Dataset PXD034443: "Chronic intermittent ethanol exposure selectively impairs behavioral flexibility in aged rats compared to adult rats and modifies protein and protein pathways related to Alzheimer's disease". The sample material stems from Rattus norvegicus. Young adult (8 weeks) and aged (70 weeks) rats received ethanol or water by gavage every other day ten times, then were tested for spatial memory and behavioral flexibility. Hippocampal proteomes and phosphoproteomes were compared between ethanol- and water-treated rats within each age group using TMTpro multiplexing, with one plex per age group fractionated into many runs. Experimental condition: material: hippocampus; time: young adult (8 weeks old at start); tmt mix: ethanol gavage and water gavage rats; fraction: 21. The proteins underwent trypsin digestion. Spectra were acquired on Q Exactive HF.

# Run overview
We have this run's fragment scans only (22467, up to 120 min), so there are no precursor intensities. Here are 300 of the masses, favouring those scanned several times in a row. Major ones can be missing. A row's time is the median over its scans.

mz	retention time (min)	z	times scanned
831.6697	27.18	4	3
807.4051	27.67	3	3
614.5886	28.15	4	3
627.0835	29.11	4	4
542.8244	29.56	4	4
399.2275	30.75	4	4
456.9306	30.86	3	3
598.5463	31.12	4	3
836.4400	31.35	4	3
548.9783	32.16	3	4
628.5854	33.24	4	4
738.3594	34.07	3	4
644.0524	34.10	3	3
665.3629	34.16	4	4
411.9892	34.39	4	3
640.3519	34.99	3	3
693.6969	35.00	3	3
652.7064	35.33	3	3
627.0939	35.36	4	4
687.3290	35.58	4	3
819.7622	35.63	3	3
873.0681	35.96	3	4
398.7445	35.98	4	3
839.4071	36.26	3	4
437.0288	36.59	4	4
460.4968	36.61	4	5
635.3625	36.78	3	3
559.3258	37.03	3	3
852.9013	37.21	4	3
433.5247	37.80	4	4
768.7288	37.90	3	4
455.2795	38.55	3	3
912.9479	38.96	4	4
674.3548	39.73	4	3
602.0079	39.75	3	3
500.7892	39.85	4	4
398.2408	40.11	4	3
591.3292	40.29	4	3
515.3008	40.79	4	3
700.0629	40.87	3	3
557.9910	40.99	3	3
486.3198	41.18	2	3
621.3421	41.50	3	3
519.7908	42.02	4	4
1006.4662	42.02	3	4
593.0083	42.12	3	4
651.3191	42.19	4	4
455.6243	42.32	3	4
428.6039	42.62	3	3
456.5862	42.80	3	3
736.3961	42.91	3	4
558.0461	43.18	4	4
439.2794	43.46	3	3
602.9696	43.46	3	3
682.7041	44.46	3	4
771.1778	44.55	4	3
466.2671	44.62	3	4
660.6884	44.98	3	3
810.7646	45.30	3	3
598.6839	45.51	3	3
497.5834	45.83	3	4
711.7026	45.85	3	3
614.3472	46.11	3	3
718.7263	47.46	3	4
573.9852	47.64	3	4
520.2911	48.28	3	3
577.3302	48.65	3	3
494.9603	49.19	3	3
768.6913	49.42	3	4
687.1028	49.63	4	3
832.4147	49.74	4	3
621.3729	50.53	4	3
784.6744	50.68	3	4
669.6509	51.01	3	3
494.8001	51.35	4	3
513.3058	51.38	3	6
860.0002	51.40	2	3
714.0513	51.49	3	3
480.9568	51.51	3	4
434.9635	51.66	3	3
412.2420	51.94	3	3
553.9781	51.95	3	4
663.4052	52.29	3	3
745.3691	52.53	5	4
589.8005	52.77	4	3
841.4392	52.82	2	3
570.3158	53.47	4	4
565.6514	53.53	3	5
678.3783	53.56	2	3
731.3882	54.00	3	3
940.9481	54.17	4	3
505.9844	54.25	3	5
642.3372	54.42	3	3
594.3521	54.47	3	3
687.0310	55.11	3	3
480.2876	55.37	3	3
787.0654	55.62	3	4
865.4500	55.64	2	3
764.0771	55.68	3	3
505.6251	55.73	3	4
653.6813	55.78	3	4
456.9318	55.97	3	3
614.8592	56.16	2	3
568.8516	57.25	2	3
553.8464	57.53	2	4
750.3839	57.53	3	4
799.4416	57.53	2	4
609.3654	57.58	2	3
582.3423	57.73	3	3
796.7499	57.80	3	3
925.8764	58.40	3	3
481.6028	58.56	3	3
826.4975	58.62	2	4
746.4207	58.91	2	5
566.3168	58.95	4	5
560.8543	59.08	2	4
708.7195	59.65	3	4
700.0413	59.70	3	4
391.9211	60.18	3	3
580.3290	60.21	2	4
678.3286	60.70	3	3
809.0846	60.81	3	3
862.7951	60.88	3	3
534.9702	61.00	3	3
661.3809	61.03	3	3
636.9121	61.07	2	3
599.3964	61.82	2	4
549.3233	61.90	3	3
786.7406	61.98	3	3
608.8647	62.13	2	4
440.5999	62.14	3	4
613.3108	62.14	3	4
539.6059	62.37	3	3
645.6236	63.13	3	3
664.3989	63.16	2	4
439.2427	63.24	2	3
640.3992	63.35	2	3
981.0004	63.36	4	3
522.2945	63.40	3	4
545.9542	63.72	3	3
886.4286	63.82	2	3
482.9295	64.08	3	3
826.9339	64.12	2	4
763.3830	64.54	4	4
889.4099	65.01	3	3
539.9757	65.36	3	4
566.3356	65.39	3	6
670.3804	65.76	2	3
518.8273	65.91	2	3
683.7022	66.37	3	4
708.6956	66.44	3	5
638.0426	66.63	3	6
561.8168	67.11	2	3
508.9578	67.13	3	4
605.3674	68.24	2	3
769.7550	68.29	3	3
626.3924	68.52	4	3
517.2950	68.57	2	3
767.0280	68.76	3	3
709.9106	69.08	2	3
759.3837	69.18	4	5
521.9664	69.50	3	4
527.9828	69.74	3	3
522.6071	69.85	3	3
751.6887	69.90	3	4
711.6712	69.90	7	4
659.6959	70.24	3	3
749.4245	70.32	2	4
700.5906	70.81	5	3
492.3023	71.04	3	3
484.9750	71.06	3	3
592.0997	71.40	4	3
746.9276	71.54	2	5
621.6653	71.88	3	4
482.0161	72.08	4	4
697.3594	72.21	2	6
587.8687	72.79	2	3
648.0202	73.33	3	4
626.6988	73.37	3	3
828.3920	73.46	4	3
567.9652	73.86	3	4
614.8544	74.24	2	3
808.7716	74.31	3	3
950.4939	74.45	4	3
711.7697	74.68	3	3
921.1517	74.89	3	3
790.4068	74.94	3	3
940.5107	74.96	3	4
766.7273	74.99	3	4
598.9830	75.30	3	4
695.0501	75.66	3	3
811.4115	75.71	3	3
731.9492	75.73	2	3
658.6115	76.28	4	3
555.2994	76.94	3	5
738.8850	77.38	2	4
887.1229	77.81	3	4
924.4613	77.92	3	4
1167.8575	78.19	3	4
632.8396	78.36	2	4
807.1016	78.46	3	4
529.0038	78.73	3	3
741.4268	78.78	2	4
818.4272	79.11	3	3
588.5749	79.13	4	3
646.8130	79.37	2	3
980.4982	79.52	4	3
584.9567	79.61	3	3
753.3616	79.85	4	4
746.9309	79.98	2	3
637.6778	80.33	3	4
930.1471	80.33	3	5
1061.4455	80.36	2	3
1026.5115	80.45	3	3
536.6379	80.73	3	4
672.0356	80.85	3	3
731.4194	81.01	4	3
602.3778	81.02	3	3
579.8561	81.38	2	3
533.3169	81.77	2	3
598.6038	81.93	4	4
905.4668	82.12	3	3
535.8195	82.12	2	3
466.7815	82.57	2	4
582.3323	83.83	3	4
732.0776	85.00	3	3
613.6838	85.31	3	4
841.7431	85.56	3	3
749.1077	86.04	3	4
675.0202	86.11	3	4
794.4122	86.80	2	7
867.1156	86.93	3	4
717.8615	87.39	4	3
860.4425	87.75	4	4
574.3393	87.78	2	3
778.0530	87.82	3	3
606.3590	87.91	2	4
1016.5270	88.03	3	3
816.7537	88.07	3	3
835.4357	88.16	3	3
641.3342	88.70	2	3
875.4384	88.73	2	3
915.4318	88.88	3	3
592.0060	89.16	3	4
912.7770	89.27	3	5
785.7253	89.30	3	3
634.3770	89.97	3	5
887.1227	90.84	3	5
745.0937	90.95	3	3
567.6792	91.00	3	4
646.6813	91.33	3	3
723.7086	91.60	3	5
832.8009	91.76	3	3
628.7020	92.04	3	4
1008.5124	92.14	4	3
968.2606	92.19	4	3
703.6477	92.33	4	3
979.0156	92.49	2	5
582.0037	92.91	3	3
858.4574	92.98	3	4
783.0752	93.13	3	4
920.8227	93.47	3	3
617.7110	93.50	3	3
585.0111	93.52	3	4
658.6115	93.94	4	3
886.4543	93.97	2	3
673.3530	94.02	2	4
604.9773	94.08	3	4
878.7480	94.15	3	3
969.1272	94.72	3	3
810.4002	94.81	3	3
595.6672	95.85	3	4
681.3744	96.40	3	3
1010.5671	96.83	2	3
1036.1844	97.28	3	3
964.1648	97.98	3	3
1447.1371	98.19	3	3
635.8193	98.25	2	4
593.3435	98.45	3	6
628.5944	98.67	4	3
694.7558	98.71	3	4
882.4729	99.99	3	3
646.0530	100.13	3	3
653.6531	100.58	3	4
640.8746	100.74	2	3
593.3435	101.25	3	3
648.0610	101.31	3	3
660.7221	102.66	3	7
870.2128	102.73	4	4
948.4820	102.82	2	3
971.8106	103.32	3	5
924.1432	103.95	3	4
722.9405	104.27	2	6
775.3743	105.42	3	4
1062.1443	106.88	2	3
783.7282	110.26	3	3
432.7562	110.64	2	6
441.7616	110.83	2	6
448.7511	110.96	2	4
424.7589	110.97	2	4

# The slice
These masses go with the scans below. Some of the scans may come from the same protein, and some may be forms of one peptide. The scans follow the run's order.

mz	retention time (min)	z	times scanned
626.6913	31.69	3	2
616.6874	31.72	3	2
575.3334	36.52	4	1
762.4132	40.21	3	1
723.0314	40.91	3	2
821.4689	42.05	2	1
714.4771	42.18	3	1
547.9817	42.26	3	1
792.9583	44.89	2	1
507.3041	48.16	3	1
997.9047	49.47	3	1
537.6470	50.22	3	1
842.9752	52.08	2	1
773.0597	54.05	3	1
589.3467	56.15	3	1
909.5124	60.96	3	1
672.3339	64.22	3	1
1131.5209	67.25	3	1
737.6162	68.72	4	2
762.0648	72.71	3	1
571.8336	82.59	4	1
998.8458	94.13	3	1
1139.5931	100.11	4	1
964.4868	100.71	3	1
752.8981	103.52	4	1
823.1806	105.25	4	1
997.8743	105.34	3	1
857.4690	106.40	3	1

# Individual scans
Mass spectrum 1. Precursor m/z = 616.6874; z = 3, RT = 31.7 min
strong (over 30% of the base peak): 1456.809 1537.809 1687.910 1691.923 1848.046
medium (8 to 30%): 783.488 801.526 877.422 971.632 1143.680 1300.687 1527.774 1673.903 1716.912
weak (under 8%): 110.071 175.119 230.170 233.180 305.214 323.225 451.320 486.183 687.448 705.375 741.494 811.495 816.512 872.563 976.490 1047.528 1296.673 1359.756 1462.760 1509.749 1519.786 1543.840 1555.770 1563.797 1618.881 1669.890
Best match: [TMTpro]-SPSEGDVAPPK[TMTpro]R
Reliability: 99%
Peak labels:
175.12 y1
305.21 tag ion
486.18 int(PSEGD)
687.45 y3-17
705.38 b4
801.53 y4
872.56 y5
877.42 b6
971.63 y6
976.49 b7
1047.53 b8
1143.68 y8
1359.76 y10
1456.81 y11
1848.05 prec

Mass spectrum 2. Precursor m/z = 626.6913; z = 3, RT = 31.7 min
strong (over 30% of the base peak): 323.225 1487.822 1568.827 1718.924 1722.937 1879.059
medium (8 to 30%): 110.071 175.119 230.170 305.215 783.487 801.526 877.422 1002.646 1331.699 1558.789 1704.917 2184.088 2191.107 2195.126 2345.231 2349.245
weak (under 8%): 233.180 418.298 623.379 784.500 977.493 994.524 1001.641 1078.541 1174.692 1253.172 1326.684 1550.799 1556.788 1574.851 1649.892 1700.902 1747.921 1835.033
Best match: [TMTpro]-SPSEGDVTPPK[TMTpro]R
Reliability: 90%
Peak labels:
175.12 y1
305.22 tag ion
784.50 y4-17
801.53 y4
877.42 b6
1001.64 y6

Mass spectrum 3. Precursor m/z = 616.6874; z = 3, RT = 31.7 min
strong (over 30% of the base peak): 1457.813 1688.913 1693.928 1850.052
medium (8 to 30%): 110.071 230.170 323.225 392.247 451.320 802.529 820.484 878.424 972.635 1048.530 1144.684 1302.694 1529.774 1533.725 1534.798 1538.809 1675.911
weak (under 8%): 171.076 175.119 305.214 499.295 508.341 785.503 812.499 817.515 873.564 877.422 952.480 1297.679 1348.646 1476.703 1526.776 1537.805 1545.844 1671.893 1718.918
Best match: [TMTpro]-SPSEGDVAPPK[TMTpro]R
Reliability: 90%
Peak labels:
175.12 y1
305.21 tag ion
392.25 b1
877.42 b6

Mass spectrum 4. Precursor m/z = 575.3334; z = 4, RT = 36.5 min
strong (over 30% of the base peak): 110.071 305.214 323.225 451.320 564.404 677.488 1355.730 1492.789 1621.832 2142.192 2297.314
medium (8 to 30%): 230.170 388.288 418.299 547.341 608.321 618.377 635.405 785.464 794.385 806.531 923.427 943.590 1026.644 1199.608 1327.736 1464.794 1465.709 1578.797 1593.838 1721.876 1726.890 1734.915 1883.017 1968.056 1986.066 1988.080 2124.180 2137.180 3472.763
Best match: [TMTpro]-SSEGEEK[TMTpro]HEILK[TMTpro]
Reliability: 99%
Peak labels:
110.07 immonium H
305.21 tag ion
451.32 y1
564.40 y2
608.32 b3
677.49 y3
794.39 b5
806.53 y4
923.43 b6
943.59 y5
1327.74 a7
1355.73 b7
1464.79 a8
1492.79 b8
1593.84 a9
1621.83 b9
1734.92 b10

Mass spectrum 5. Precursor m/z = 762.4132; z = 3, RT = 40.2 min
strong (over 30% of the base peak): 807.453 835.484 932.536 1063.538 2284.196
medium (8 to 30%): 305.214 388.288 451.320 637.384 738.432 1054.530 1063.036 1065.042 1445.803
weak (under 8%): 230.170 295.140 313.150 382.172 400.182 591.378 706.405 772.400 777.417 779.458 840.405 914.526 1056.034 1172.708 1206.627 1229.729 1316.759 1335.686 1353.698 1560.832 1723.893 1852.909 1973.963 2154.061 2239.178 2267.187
Best match: TDSAK[TMTpro]PSQSFPPTGEK[TMTpro]
Reliability: 90%
Peak labels:
295.14 int(PSQ-18)
305.21 tag ion
313.15 int(PSQ)
400.18 int(PSQS)
451.32 y1
591.38 int(SAK[TMTpro])
637.38 y3
706.41 int(DSAK[TMTpro])
738.43 y4
779.46 a5
807.45 b5
835.48 y5
914.53 y6-18
932.54 y6
1206.63 b9
1335.69 b10-18
1353.70 b10

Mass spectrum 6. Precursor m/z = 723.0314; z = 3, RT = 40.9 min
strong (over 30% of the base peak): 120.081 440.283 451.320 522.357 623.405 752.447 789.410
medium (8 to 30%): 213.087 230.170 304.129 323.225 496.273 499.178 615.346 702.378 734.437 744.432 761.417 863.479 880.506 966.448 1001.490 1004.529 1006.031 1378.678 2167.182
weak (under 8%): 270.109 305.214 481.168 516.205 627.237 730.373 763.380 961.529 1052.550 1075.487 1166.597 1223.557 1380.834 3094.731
Best match: [TMTpro]-SSFYPDGGGDQETAK[TMTpro]
Reliability: 99%
Peak labels:
120.08 immonium F
213.09 int(PD)
270.11 int(PDG)
305.21 tag ion
451.32 y1
499.18 int(PDGGGD)
522.36 y2
623.41 y3
734.44 y4-18
752.45 y4
761.42 a4
789.41 b4
863.48 y5-17
880.51 y5
1001.49 b6
1052.55 y7
1166.60 y9
1378.68 y11

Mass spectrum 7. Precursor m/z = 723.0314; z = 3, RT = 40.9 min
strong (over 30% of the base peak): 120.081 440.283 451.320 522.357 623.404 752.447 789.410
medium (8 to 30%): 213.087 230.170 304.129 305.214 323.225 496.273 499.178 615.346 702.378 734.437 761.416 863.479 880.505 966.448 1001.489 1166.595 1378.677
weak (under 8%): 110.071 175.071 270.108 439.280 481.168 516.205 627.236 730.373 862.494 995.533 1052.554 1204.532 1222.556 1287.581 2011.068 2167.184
The same precursor as scan 6 and at about the same time. The peaks in common include that scan's y1, y2, y3, y4, y5, y7, y9 and y11.
Best match: [TMTpro]-SSFYPDGGGDQETAK[TMTpro]
Reliability: 99%
Peak labels:
120.08 immonium F
213.09 int(PD)
270.11 int(PDG)
305.21 tag ion
451.32 y1
499.18 int(PDGGGD)
522.36 y2
623.40 y3
734.44 y4-18
752.45 y4
761.42 a4
789.41 b4
862.49 y5-18
863.48 y5-17
880.51 y5
995.53 y6
1001.49 b6
1052.55 y7
1166.60 y9
1287.58 b10
1378.68 y11

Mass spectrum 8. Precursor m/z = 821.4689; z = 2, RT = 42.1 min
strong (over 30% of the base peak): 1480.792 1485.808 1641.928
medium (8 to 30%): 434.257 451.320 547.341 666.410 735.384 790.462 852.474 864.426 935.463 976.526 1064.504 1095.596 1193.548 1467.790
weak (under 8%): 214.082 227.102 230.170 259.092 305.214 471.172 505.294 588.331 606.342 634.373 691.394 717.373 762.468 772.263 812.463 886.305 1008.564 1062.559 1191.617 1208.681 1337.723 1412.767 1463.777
Best match: [TMTpro]-EISGVGESQK[TMTpro]
Reliability: 99%
Peak labels:
305.21 tag ion
434.26 b1
451.32 y1
547.34 b2
634.37 b3
666.41 y3
691.39 b4
762.47 a5
790.46 b5
812.46 prec-18^2
852.47 y5
976.53 b7
1008.56 y7
1095.60 y8
1191.62 b9
1208.68 y9
1641.93 prec

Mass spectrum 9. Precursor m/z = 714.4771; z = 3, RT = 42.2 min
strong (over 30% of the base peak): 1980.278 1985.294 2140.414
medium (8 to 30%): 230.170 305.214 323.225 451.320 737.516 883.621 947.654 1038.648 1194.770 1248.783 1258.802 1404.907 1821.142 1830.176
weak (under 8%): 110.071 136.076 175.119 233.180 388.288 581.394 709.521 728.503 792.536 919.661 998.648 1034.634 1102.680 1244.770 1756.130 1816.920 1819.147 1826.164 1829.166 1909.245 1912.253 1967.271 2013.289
Best match: [TMTpro]-K[TMTpro]PIPVDK[TMTpro]K[TMTpro]
Reliability: 99%
Peak labels:
305.21 tag ion
451.32 y1
709.52 a1
737.52 b1
883.62 y2
919.66 a3
947.65 b3
998.65 y3
1194.77 y5
1258.80 b6
1404.91 y7

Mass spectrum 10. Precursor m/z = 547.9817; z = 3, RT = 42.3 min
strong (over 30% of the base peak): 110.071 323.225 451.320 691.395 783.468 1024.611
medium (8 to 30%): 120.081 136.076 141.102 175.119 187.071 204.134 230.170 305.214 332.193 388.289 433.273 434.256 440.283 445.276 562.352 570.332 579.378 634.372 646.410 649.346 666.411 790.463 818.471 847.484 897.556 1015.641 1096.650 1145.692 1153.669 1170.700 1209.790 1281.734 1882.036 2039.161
Same neutral mass as scan 8, in a different charge state and at about the same time. The peaks in common include scan 8's b1, b3, b4, b5, y1 and y3.
Best match: [TMTpro]-EISGVGESQK[TMTpro]
Reliability: 99%
Peak labels:
305.21 tag ion
434.26 b1
451.32 y1
562.35 y2-17
579.38 y2
634.37 b3
666.41 y3
691.40 b4
790.46 b5
847.48 b6

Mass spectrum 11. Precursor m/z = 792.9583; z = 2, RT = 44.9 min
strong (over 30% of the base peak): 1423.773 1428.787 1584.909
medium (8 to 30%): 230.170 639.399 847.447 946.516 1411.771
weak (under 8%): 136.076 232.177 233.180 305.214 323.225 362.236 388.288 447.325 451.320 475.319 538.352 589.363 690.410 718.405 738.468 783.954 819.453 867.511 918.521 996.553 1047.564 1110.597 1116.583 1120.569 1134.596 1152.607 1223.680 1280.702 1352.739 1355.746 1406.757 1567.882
Best match: [TMTpro]-GLNEEVTSK[TMTpro]
Reliability: 99%
Peak labels:
305.21 tag ion
362.24 b1
447.33 a2
451.32 y1
475.32 b2
538.35 y2
589.36 b3
639.40 y3
690.41 a4
718.41 b4
738.47 y4
783.95 prec-18^2
819.45 a5
847.45 b5
867.51 y5
918.52 a6
946.52 b6
996.55 y6
1047.56 b7
1110.60 y7
1116.58 b8-18
1134.60 b8
1223.68 y8
1584.91 prec

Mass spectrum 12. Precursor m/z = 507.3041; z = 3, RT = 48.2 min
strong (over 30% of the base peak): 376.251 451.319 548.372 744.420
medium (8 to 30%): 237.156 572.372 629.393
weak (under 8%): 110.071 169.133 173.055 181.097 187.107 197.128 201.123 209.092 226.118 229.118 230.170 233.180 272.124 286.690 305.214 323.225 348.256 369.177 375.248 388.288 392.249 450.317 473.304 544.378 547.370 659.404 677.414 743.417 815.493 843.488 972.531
Best match: [TMTpro]-APVGDVEPK[TMTpro]
Reliability: 99%
Peak labels:
169.13 int(PV-28)
173.06 int(GD)
197.13 int(PV)
201.12 int(VE-28)
229.12 int(VE)
272.12 int(VGD)
305.21 tag ion
348.26 a1
369.18 int(PVGD)
376.25 b1
451.32 y1
473.30 b2
544.38 a3
548.37 y2
572.37 b3
629.39 b4
659.40 y3-18
677.41 y3
744.42 b5
815.49 a6
843.49 b6
972.53 b7

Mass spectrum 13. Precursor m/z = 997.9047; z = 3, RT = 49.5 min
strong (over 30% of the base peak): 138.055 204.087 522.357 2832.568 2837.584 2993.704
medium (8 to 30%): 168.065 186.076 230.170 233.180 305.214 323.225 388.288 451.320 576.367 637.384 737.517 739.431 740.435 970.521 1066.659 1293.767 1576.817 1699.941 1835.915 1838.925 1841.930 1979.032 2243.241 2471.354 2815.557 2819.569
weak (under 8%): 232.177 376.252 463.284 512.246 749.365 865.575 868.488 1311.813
Best match: [TMTpro]-K[TMTpro]QAELDEEEK[TMTpro]EIDAK[TMTpro]
Reliability: 90%
Peak labels:
305.21 tag ion
451.32 y1
522.36 y2
637.38 y3
737.52 b1
865.58 b2
1293.77 b6
1311.81 y6

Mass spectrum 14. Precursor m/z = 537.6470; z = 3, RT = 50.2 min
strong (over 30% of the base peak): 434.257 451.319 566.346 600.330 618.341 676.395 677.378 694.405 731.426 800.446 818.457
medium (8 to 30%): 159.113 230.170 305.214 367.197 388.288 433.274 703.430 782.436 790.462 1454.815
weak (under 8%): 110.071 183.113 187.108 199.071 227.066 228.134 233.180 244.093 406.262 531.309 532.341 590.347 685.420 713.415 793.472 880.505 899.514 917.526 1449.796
Best match: [TMTpro]-EPSLSVQDK[TMTpro]
Reliability: 99%
Peak labels:
159.11 int(SV-28)
187.11 int(SV)
228.13 int(VQ)
244.09 int(QD)
305.21 tag ion
406.26 a1
434.26 b1
451.32 y1
531.31 b2
566.35 y2
590.35 a3
600.33 b3-18
618.34 b3
676.40 y3-18
677.38 y3-17
694.41 y3
703.43 a4
713.42 b4-18
731.43 b4
790.46 a5
793.47 y4
800.45 b5-18
818.46 b5
880.51 y5
899.51 b6-18
917.53 b6

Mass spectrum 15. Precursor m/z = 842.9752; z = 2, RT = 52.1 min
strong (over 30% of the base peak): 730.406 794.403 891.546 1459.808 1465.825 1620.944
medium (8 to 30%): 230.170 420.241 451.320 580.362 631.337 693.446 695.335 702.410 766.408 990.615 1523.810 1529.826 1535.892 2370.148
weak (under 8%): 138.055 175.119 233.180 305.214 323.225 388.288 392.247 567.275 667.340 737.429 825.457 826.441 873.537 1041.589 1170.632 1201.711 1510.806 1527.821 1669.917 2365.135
Best match: [TMTpro]-DM[Oxidation]QVPTIEK[TMTpro]
Reliability: 99%
Peak labels:
305.21 tag ion
392.25 a1
420.24 b1
451.32 y1
567.28 b2
580.36 y2
631.34 b3-64
667.34 a3
693.45 y3
695.34 b3
730.41 b4-64
766.41 a4
794.40 b4
873.54 y5-18
891.55 y5
990.62 y6
1041.59 b7-64
1170.63 b8-64
1201.71 y8-64

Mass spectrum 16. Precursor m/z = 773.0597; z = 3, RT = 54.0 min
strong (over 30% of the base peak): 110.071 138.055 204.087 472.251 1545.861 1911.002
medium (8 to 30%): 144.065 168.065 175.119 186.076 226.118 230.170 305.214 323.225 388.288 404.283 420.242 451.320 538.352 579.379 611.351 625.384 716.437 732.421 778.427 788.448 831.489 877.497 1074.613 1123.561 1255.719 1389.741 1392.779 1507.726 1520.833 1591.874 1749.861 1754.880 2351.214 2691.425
Best match: [TMTpro]-VSTGEVMDYSSK[TMTpro] plus O-linked sugar of composition HexNAc2 (+406.159 Da), site not determined
Reliability: 90%
Peak labels:
138.06 ox HexNAc fragment
144.07 ox HexNAc fragment
168.07 ox HexNAc-2H2O
186.08 ox HexNAc-H2O
204.09 ox HexNAc
305.21 tag ion
404.28 b1
451.32 y1
538.35 y2
625.38 y3
778.43 b5
788.45 y4
877.50 b6
1123.56 b8
1507.73 y11
1911.00 Y0

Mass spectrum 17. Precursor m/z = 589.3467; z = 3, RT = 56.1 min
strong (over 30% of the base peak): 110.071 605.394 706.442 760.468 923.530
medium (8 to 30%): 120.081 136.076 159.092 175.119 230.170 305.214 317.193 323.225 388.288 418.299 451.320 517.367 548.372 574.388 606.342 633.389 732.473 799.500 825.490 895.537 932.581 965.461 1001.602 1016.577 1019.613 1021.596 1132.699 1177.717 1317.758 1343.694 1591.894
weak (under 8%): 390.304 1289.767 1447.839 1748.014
Best match: [TMTpro]-IVGWYHTGPK[TMTpro]
Reliability: 99%
Peak labels:
110.07 immonium H
136.08 immonium Y
159.09 immonium W
305.21 tag ion
390.30 a1
418.30 b1
451.32 y1
517.37 b2
548.37 y2
574.39 b3
605.39 y3
706.44 y4
732.47 a4
760.47 b4
825.49 y5-18
895.54 a5
923.53 b5

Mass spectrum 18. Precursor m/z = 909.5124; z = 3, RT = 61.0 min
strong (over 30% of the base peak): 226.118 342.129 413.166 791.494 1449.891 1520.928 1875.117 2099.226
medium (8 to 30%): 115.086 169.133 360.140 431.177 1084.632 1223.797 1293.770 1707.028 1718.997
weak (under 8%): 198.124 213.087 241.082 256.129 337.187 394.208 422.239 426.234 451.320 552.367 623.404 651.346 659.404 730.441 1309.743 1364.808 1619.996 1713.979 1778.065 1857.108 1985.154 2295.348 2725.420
Best match: [Acetyl]-SETAPVPQPASVAPEK[TMTpro]PAATK[TMTpro]
Reliability: 99%
Peak labels:
198.12 int(PQ-28)
226.12 int(PQ)
241.08 b2-18
256.13 int(PAS)
342.13 b3-18
360.14 b3
394.21 int(PQPA)
413.17 b4-18
422.24 int(PVPQ)
426.23 int(PASVA)
431.18 b4
451.32 y1
552.37 y2
623.40 y3
659.40 int(PEK[TMTpro])
730.44 int(APEK[TMTpro])
791.49 y5
1223.80 y6
1449.89 y8
1520.93 y9
1620.00 y10
1707.03 y11
1778.07 y12
1857.11 y13-18
1875.12 y13
1985.15 y14-18

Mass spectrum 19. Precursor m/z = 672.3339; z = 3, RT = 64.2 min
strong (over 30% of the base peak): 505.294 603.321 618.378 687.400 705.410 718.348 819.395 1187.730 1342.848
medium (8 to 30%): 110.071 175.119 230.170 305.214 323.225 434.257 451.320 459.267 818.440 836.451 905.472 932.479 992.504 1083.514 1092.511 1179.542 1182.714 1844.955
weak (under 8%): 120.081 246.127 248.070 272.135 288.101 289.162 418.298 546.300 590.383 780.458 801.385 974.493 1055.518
Best match: [TMTpro]-EAISMSC[Carbamidomethyl]ITN[Deamidated]GSGINR
Reliability: 99%
Peak labels:
175.12 y1
248.07 int(SC[Carbamidomethyl])
272.14 y2-17
289.16 y2
305.21 tag ion
434.26 b1
459.27 y4
505.29 b2
546.30 y5
590.38 a3
603.32 y6
618.38 b3
687.40 b4-18
705.41 b4
718.35 y7
801.39 y8-18
818.44 b5-18
819.40 y8
836.45 b5
905.47 b6-18
932.48 y9
1055.52 a7
1083.51 b7
1092.51 y10
1179.54 y11

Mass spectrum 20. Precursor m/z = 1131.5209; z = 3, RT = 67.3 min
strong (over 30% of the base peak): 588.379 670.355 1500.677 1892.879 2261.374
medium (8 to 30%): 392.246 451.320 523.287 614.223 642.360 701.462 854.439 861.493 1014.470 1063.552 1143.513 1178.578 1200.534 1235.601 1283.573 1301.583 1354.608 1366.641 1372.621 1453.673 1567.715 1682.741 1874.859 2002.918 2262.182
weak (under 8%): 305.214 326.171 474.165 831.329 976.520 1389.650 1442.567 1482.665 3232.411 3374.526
Best match: [TMTpro]-SMFPSC[Carbamidomethyl]EGTAQPLDNSMGDSDC[Carbamidomethyl]LHK[TMTpro]
Reliability: 99%
Peak labels:
305.21 tag ion
326.17 int(PLD)
392.25 b1
451.32 y1
474.17 int(PSC[Carbamidomethyl]E)
523.29 b2
588.38 y2
642.36 a3
670.36 b3
701.46 y3
854.44 b5
861.49 y4
976.52 y5
1014.47 b6
1063.55 y6
1143.51 b7
1178.58 y7
1200.53 b8
1235.60 y8
1283.57 b9-18
1301.58 b9
1354.61 b10-18
1366.64 y9
1372.62 b10
1453.67 y10
1482.67 b11-18
1500.68 b11
1567.72 y11
1682.74 y12
1874.86 y14-18
1892.88 y14
2002.92 y15-18

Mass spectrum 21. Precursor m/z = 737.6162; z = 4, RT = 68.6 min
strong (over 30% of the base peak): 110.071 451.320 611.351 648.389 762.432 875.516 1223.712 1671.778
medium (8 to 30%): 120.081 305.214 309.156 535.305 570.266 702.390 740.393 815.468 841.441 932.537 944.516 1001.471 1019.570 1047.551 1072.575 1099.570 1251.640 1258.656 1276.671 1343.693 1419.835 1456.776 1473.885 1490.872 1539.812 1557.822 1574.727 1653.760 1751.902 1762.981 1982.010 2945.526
Best match: [TMTpro]-TELNLGSQEPPNFNTC[Carbamidomethyl]TEC[Carbamidomethyl]K[TMTpro]
Reliability: 99%
Peak labels:
120.08 immonium F
305.21 tag ion
309.16 int(PPN)
451.32 y1
535.31 b2
570.27 int(PPNFN)
611.35 y2
648.39 b3
740.39 y3
762.43 b4
841.44 y4
875.52 b5
932.54 b6
1001.47 y5
1019.57 b7
1258.66 b9-18
1276.67 b9
1574.73 y10
1653.76 y11-18
1671.78 y11

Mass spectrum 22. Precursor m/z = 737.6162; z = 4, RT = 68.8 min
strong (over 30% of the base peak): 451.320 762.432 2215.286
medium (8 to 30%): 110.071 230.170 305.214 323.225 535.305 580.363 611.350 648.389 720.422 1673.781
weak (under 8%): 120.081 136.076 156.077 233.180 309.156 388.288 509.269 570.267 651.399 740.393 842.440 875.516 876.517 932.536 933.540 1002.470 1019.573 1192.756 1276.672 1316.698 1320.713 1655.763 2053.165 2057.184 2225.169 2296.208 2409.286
Same precursor as scan 21 and at about the same time. Recurring here: scan 21's b4, b5, b6, b7, b9, y1, y2 and y3.
Best match: [TMTpro]-TELNLGSQEPPNFNTC[Carbamidomethyl]TEC[Carbamidomethyl]K[TMTpro]
Reliability: 99%
Peak labels:
120.08 immonium F
305.21 tag ion
309.16 int(PPN)
451.32 y1
535.31 b2
570.27 int(PPNFN)
611.35 y2
648.39 b3
740.39 y3
762.43 b4
875.52 b5
932.54 b6
933.54 b6+i
1019.57 b7
1276.67 b9

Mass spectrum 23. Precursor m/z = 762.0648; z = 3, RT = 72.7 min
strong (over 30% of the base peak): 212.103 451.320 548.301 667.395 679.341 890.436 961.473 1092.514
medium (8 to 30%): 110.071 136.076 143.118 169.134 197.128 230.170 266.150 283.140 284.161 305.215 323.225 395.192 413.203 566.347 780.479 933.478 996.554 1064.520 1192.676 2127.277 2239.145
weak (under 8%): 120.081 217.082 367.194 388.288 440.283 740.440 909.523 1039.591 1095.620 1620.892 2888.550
Best match: [TMTpro]-QDMPNAMPVSELTDK[TMTpro]
Reliability: 99%
Peak labels:
169.13 int(PV-28)
197.13 int(PV)
212.10 int(PN)
217.08 int(SE)
266.15 int(PVS-18)
283.14 int(PNA)
284.16 int(PVS)
305.22 tag ion
413.20 int(PVSE)
451.32 y1
548.30 b2
566.35 y2
667.40 y3
679.34 b3
780.48 y4
890.44 b5
909.52 y5
933.48 a6
961.47 b6
996.55 y6
1064.52 a7
1092.51 b7
1095.62 y7
1192.68 y8

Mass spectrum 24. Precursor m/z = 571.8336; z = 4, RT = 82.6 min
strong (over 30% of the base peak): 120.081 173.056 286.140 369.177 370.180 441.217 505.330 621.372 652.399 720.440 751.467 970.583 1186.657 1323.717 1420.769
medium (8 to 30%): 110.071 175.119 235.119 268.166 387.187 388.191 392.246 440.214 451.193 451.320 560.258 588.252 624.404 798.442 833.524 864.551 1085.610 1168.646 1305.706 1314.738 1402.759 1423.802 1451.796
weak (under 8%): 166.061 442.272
Best match: [TMTpro]-SLFVLPHTDHLVGYIIR
Reliability: 99%
Peak labels:
110.07 immonium H
120.08 immonium F
175.12 y1
235.12 int(PH)
392.25 b1
451.19 int(PHTD)
505.33 b2
588.25 int(PHTDH)
621.37 y5
624.40 a3
652.40 b3
720.44 y6
751.47 b4
833.52 y7
864.55 b5
970.58 y8
1085.61 y9
1168.65 y10-18
1186.66 y10
1305.71 y11-18
1314.74 b9
1323.72 y11
1402.76 y12-18
1420.77 y12
1423.80 a10
1451.80 b10

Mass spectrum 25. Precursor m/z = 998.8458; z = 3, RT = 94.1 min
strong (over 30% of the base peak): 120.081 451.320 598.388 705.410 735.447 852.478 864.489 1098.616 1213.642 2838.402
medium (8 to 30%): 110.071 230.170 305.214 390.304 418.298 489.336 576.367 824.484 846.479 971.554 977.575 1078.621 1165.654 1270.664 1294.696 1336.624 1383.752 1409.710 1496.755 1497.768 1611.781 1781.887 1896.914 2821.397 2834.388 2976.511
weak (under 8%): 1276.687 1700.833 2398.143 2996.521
Best match: [TMTpro]-LASEFFVDGLDSDESTLEHFK[TMTpro]
Reliability: 99%
Peak labels:
110.07 immonium H
120.08 immonium F
305.21 tag ion
390.30 a1
418.30 b1
451.32 y1
489.34 b2
576.37 b3
598.39 y2
705.41 b4
735.45 y3
824.48 a5
846.48 y4-18
852.48 b5
864.49 y4
977.58 y5
1078.62 y6
1098.62 b7
1165.65 y7
1213.64 b8
1270.66 b9
1276.69 y8-18
1294.70 y8
1383.75 b10
1496.76 y10
1497.77 prec^2
1611.78 y11
1700.83 b13
1781.89 y13
1896.91 y14

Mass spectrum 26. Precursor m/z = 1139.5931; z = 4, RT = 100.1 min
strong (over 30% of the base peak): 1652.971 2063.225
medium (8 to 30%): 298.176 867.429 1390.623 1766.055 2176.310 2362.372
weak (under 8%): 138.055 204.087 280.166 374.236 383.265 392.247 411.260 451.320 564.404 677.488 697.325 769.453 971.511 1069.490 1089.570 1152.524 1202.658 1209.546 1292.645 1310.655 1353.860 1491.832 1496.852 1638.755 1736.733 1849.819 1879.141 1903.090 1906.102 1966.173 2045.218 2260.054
Best match: no reliable match

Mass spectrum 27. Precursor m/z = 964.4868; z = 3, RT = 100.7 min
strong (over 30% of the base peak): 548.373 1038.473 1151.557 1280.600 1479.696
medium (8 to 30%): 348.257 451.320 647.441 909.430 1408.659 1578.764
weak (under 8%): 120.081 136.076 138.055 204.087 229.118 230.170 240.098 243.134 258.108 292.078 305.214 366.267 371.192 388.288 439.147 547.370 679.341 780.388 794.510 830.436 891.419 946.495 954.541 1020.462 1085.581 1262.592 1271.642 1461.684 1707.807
Best match: [TMTpro]-AGMDTEELEQAVEVMC[Carbamidomethyl]FVPK[TMTpro]
Reliability: 99%
Peak labels:
120.08 immonium F
229.12 int(VE)
240.10 int(EQ-18)
243.13 int(EL)
258.11 int(EQ)
292.08 int(MC[Carbamidomethyl])
305.21 tag ion
348.26 a1
371.19 int(LEQ)
439.15 int(MC[Carbamidomethyl]F)
451.32 y1
548.37 y2
647.44 y3
679.34 b4
780.39 b5
794.51 y4
891.42 b6-18
909.43 b6
954.54 y5
1020.46 b7-18
1038.47 b7
1085.58 y6
1151.56 b8
1262.59 b9-18
1280.60 b9
1408.66 b10
1461.68 b11-18
1479.70 b11
1578.76 b12
1707.81 b13

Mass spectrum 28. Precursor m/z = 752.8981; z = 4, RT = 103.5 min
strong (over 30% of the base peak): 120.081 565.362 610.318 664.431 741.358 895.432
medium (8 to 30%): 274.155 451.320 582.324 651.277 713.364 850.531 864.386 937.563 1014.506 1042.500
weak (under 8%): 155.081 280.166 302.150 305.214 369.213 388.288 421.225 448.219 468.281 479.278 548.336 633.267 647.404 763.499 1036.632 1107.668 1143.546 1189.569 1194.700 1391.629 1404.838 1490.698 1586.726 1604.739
Best match: [TMTpro]-SSMMPGFFSDVNPLSAVSSVVNK[TMTpro]
Reliability: 99%
Peak labels:
120.08 immonium F
155.08 int(PG)
302.15 int(PGF)
305.21 tag ion
369.21 int(PLSA)
451.32 y1
468.28 int(PLSAV)
479.28 b2
548.34 y2-17
565.36 y2
582.32 a3
610.32 b3
647.40 y3-17
651.28 int(PGFFSD)
664.43 y3
713.36 a4
741.36 b4
763.50 y4
850.53 y5
895.43 b6
937.56 y6
1014.51 a7
1036.63 y7
1042.50 b7
1107.67 y8
1189.57 b8
1194.70 y9
1391.63 b10
1404.84 y11
1490.70 b11
1586.73 b12-18
1604.74 b12

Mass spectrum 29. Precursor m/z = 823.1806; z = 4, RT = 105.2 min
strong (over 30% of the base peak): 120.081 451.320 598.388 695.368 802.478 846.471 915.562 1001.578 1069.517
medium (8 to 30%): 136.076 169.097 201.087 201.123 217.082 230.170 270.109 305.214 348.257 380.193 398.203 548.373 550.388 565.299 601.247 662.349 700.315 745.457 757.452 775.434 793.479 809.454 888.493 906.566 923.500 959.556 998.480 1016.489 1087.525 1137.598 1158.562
Best match: no reliable match

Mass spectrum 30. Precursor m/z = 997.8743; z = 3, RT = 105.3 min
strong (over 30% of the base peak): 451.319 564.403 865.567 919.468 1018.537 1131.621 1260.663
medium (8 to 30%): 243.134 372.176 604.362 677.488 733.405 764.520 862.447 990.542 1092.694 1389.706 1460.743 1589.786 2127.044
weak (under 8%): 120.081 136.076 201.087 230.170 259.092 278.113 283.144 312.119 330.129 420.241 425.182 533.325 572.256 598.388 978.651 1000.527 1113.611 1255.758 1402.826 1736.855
Best match: [TMTpro]-DLAEEGVLEEAEFYNITSLIK[TMTpro]
Reliability: 99%
Peak labels:
120.08 immonium F
136.08 immonium Y
201.09 int(AE)
243.13 int(LE)
259.09 int(EE)
278.11 int(YN)
312.12 int(AEE-18)
330.13 int(AEE)
372.18 int(LEE)
420.24 b1
425.18 int(FYN)
451.32 y1
533.33 b2
564.40 y2
604.36 b3
677.49 y3
733.41 b4
764.52 y4
862.45 b5
865.57 y5
919.47 b6
978.65 y6
990.54 a7
1000.53 b7-18
1018.54 b7
1092.69 y7
1113.61 b8-18
1131.62 b8
1255.76 y8
1260.66 b9
1389.71 b10
1402.83 y9
1460.74 b11
1589.79 b12
1736.86 b13
2127.04 b16

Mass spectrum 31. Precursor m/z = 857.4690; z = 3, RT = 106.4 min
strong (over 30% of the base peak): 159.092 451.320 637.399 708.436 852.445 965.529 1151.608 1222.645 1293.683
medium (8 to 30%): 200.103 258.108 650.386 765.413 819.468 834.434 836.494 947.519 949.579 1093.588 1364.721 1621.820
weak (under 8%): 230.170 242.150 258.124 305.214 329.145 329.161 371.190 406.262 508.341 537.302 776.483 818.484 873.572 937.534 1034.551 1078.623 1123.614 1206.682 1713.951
Best match: [TMTpro]-TMLDSLWAAAQELQAWK[TMTpro]
Reliability: 99%
Peak labels:
159.09 immonium W
200.10 int(AQ)
242.15 int(LQ)
258.11 int(QE)
258.12 int(WA)
305.21 tag ion
329.15 int(AQE)
329.16 int(WAA)
371.19 int(QEL)
406.26 b1
451.32 y1
537.30 b2
637.40 y2
650.39 b3
708.44 y3
765.41 b4
818.48 y4-18
819.47 y4-17
834.43 b5-18
836.49 y4
852.45 b5
937.53 a6
947.52 b6-18
949.58 y5
965.53 b6
1078.62 y6
1123.61 a7
1151.61 b7
1206.68 y7
1222.65 b8
1293.68 b9
1364.72 b10
1621.82 b12

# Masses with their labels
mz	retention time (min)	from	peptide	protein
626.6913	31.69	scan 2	[TMTpro]-SPSEGDVTPPK[TMTpro]R	Cracdl
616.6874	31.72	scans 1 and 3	[TMTpro]-SPSEGDVAPPK[TMTpro]R	Cracdl
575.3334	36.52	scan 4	[TMTpro]-SSEGEEK[TMTpro]HEILK[TMTpro]	Pclo
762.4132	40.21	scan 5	TDSAK[TMTpro]PSQSFPPTGEK[TMTpro]	Pclo
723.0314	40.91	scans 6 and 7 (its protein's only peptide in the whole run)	[TMTpro]-SSFYPDGGGDQETAK[TMTpro]	Mitochondrial fission regulator (Q7TP73) (rests on one peptide)
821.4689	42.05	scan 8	[TMTpro]-EISGVGESQK[TMTpro]	Pclo
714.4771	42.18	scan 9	[TMTpro]-K[TMTpro]PIPVDK[TMTpro]K[TMTpro]	Pclo
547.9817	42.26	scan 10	[TMTpro]-EISGVGESQK[TMTpro]	Pclo
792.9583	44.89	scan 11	[TMTpro]-GLNEEVTSK[TMTpro]	Ccdc32
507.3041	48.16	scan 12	[TMTpro]-APVGDVEPK[TMTpro]	Pclo
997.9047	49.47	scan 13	[TMTpro]-K[TMTpro]QAELDEEEK[TMTpro]EIDAK[TMTpro]	Pclo (or a close relative)
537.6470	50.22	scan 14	[TMTpro]-EPSLSVQDK[TMTpro]	Cracdl
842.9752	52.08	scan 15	[TMTpro]-DM[Oxidation]QVPTIEK[TMTpro]	Pclo
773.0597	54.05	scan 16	[TMTpro]-VSTGEVMDYSSK[TMTpro] with O-linked sugar of composition HexNAc2 (+406.159 Da) (unlocalised)	Pclo
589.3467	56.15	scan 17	[TMTpro]-IVGWYHTGPK[TMTpro]	Psmd7
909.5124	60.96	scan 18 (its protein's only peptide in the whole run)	[Acetyl]-SETAPVPQPASVAPEK[TMTpro]PAATK[TMTpro]	H1-1 (rests on one peptide)
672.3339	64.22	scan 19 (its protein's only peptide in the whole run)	[TMTpro]-EAISMSC[Carbamidomethyl]ITN[Deamidated]GSGINR	Eml4 (rests on one peptide)
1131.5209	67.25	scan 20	[TMTpro]-SMFPSC[Carbamidomethyl]EGTAQPLDNSMGDSDC[Carbamidomethyl]LHK[TMTpro]	Cnr1
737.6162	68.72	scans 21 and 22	[TMTpro]-TELNLGSQEPPNFNTC[Carbamidomethyl]TEC[Carbamidomethyl]K[TMTpro]	Pclo
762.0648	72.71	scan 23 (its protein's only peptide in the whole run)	[TMTpro]-QDMPNAMPVSELTDK[TMTpro]	Arf5 (rests on one peptide)
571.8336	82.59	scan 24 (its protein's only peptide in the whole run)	[TMTpro]-SLFVLPHTDHLVGYIIR	Trappc11 (rests on one peptide)
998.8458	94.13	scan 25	[TMTpro]-LASEFFVDGLDSDESTLEHFK[TMTpro]	Ccdc32
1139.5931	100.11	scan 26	no label	-
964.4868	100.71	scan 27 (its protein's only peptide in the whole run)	[TMTpro]-AGMDTEELEQAVEVMC[Carbamidomethyl]FVPK[TMTpro]	Arhgef25 (rests on one peptide)
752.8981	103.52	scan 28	[TMTpro]-SSMMPGFFSDVNPLSAVSSVVNK[TMTpro]	Pclo
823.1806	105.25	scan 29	no label	-
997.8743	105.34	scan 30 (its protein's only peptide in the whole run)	[TMTpro]-DLAEEGVLEEAEFYNITSLIK[TMTpro]	Kctd5 (rests on one peptide)
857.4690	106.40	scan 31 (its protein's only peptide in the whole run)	[TMTpro]-TMLDSLWAAAQELQAWK[TMTpro]	Tkfc (rests on one peptide)

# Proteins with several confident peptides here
- Scans 1, 2, 3 and 14: 3 peptides of CRACD like (Cracdl, A0A8I6AQQ3). These scans cover residues 513-524, 576-587 and 722-730 of its 1160 residues.
- Scans 4, 5, 8, 9, 10, 12, 13, 15, 16, 21, 22 and 28: 10 peptides of Protein piccolo (Pclo, Q9JKS6). These scans cover residues 146-168, 700-708, 748-763, 1015-1034, 1189-1196, 1205-1216, 1531-1540, 2975-2986, 3729-3743 and 4811-4819 of its 5085 residues. 1 of the peptides could also come from a close relative.
- Scans 11 and 25: 2 peptides of Coiled-coil domain-containing protein 32 (Ccdc32, Q561K4). These scans cover residues 90-98 and 120-140 of its 179 residues.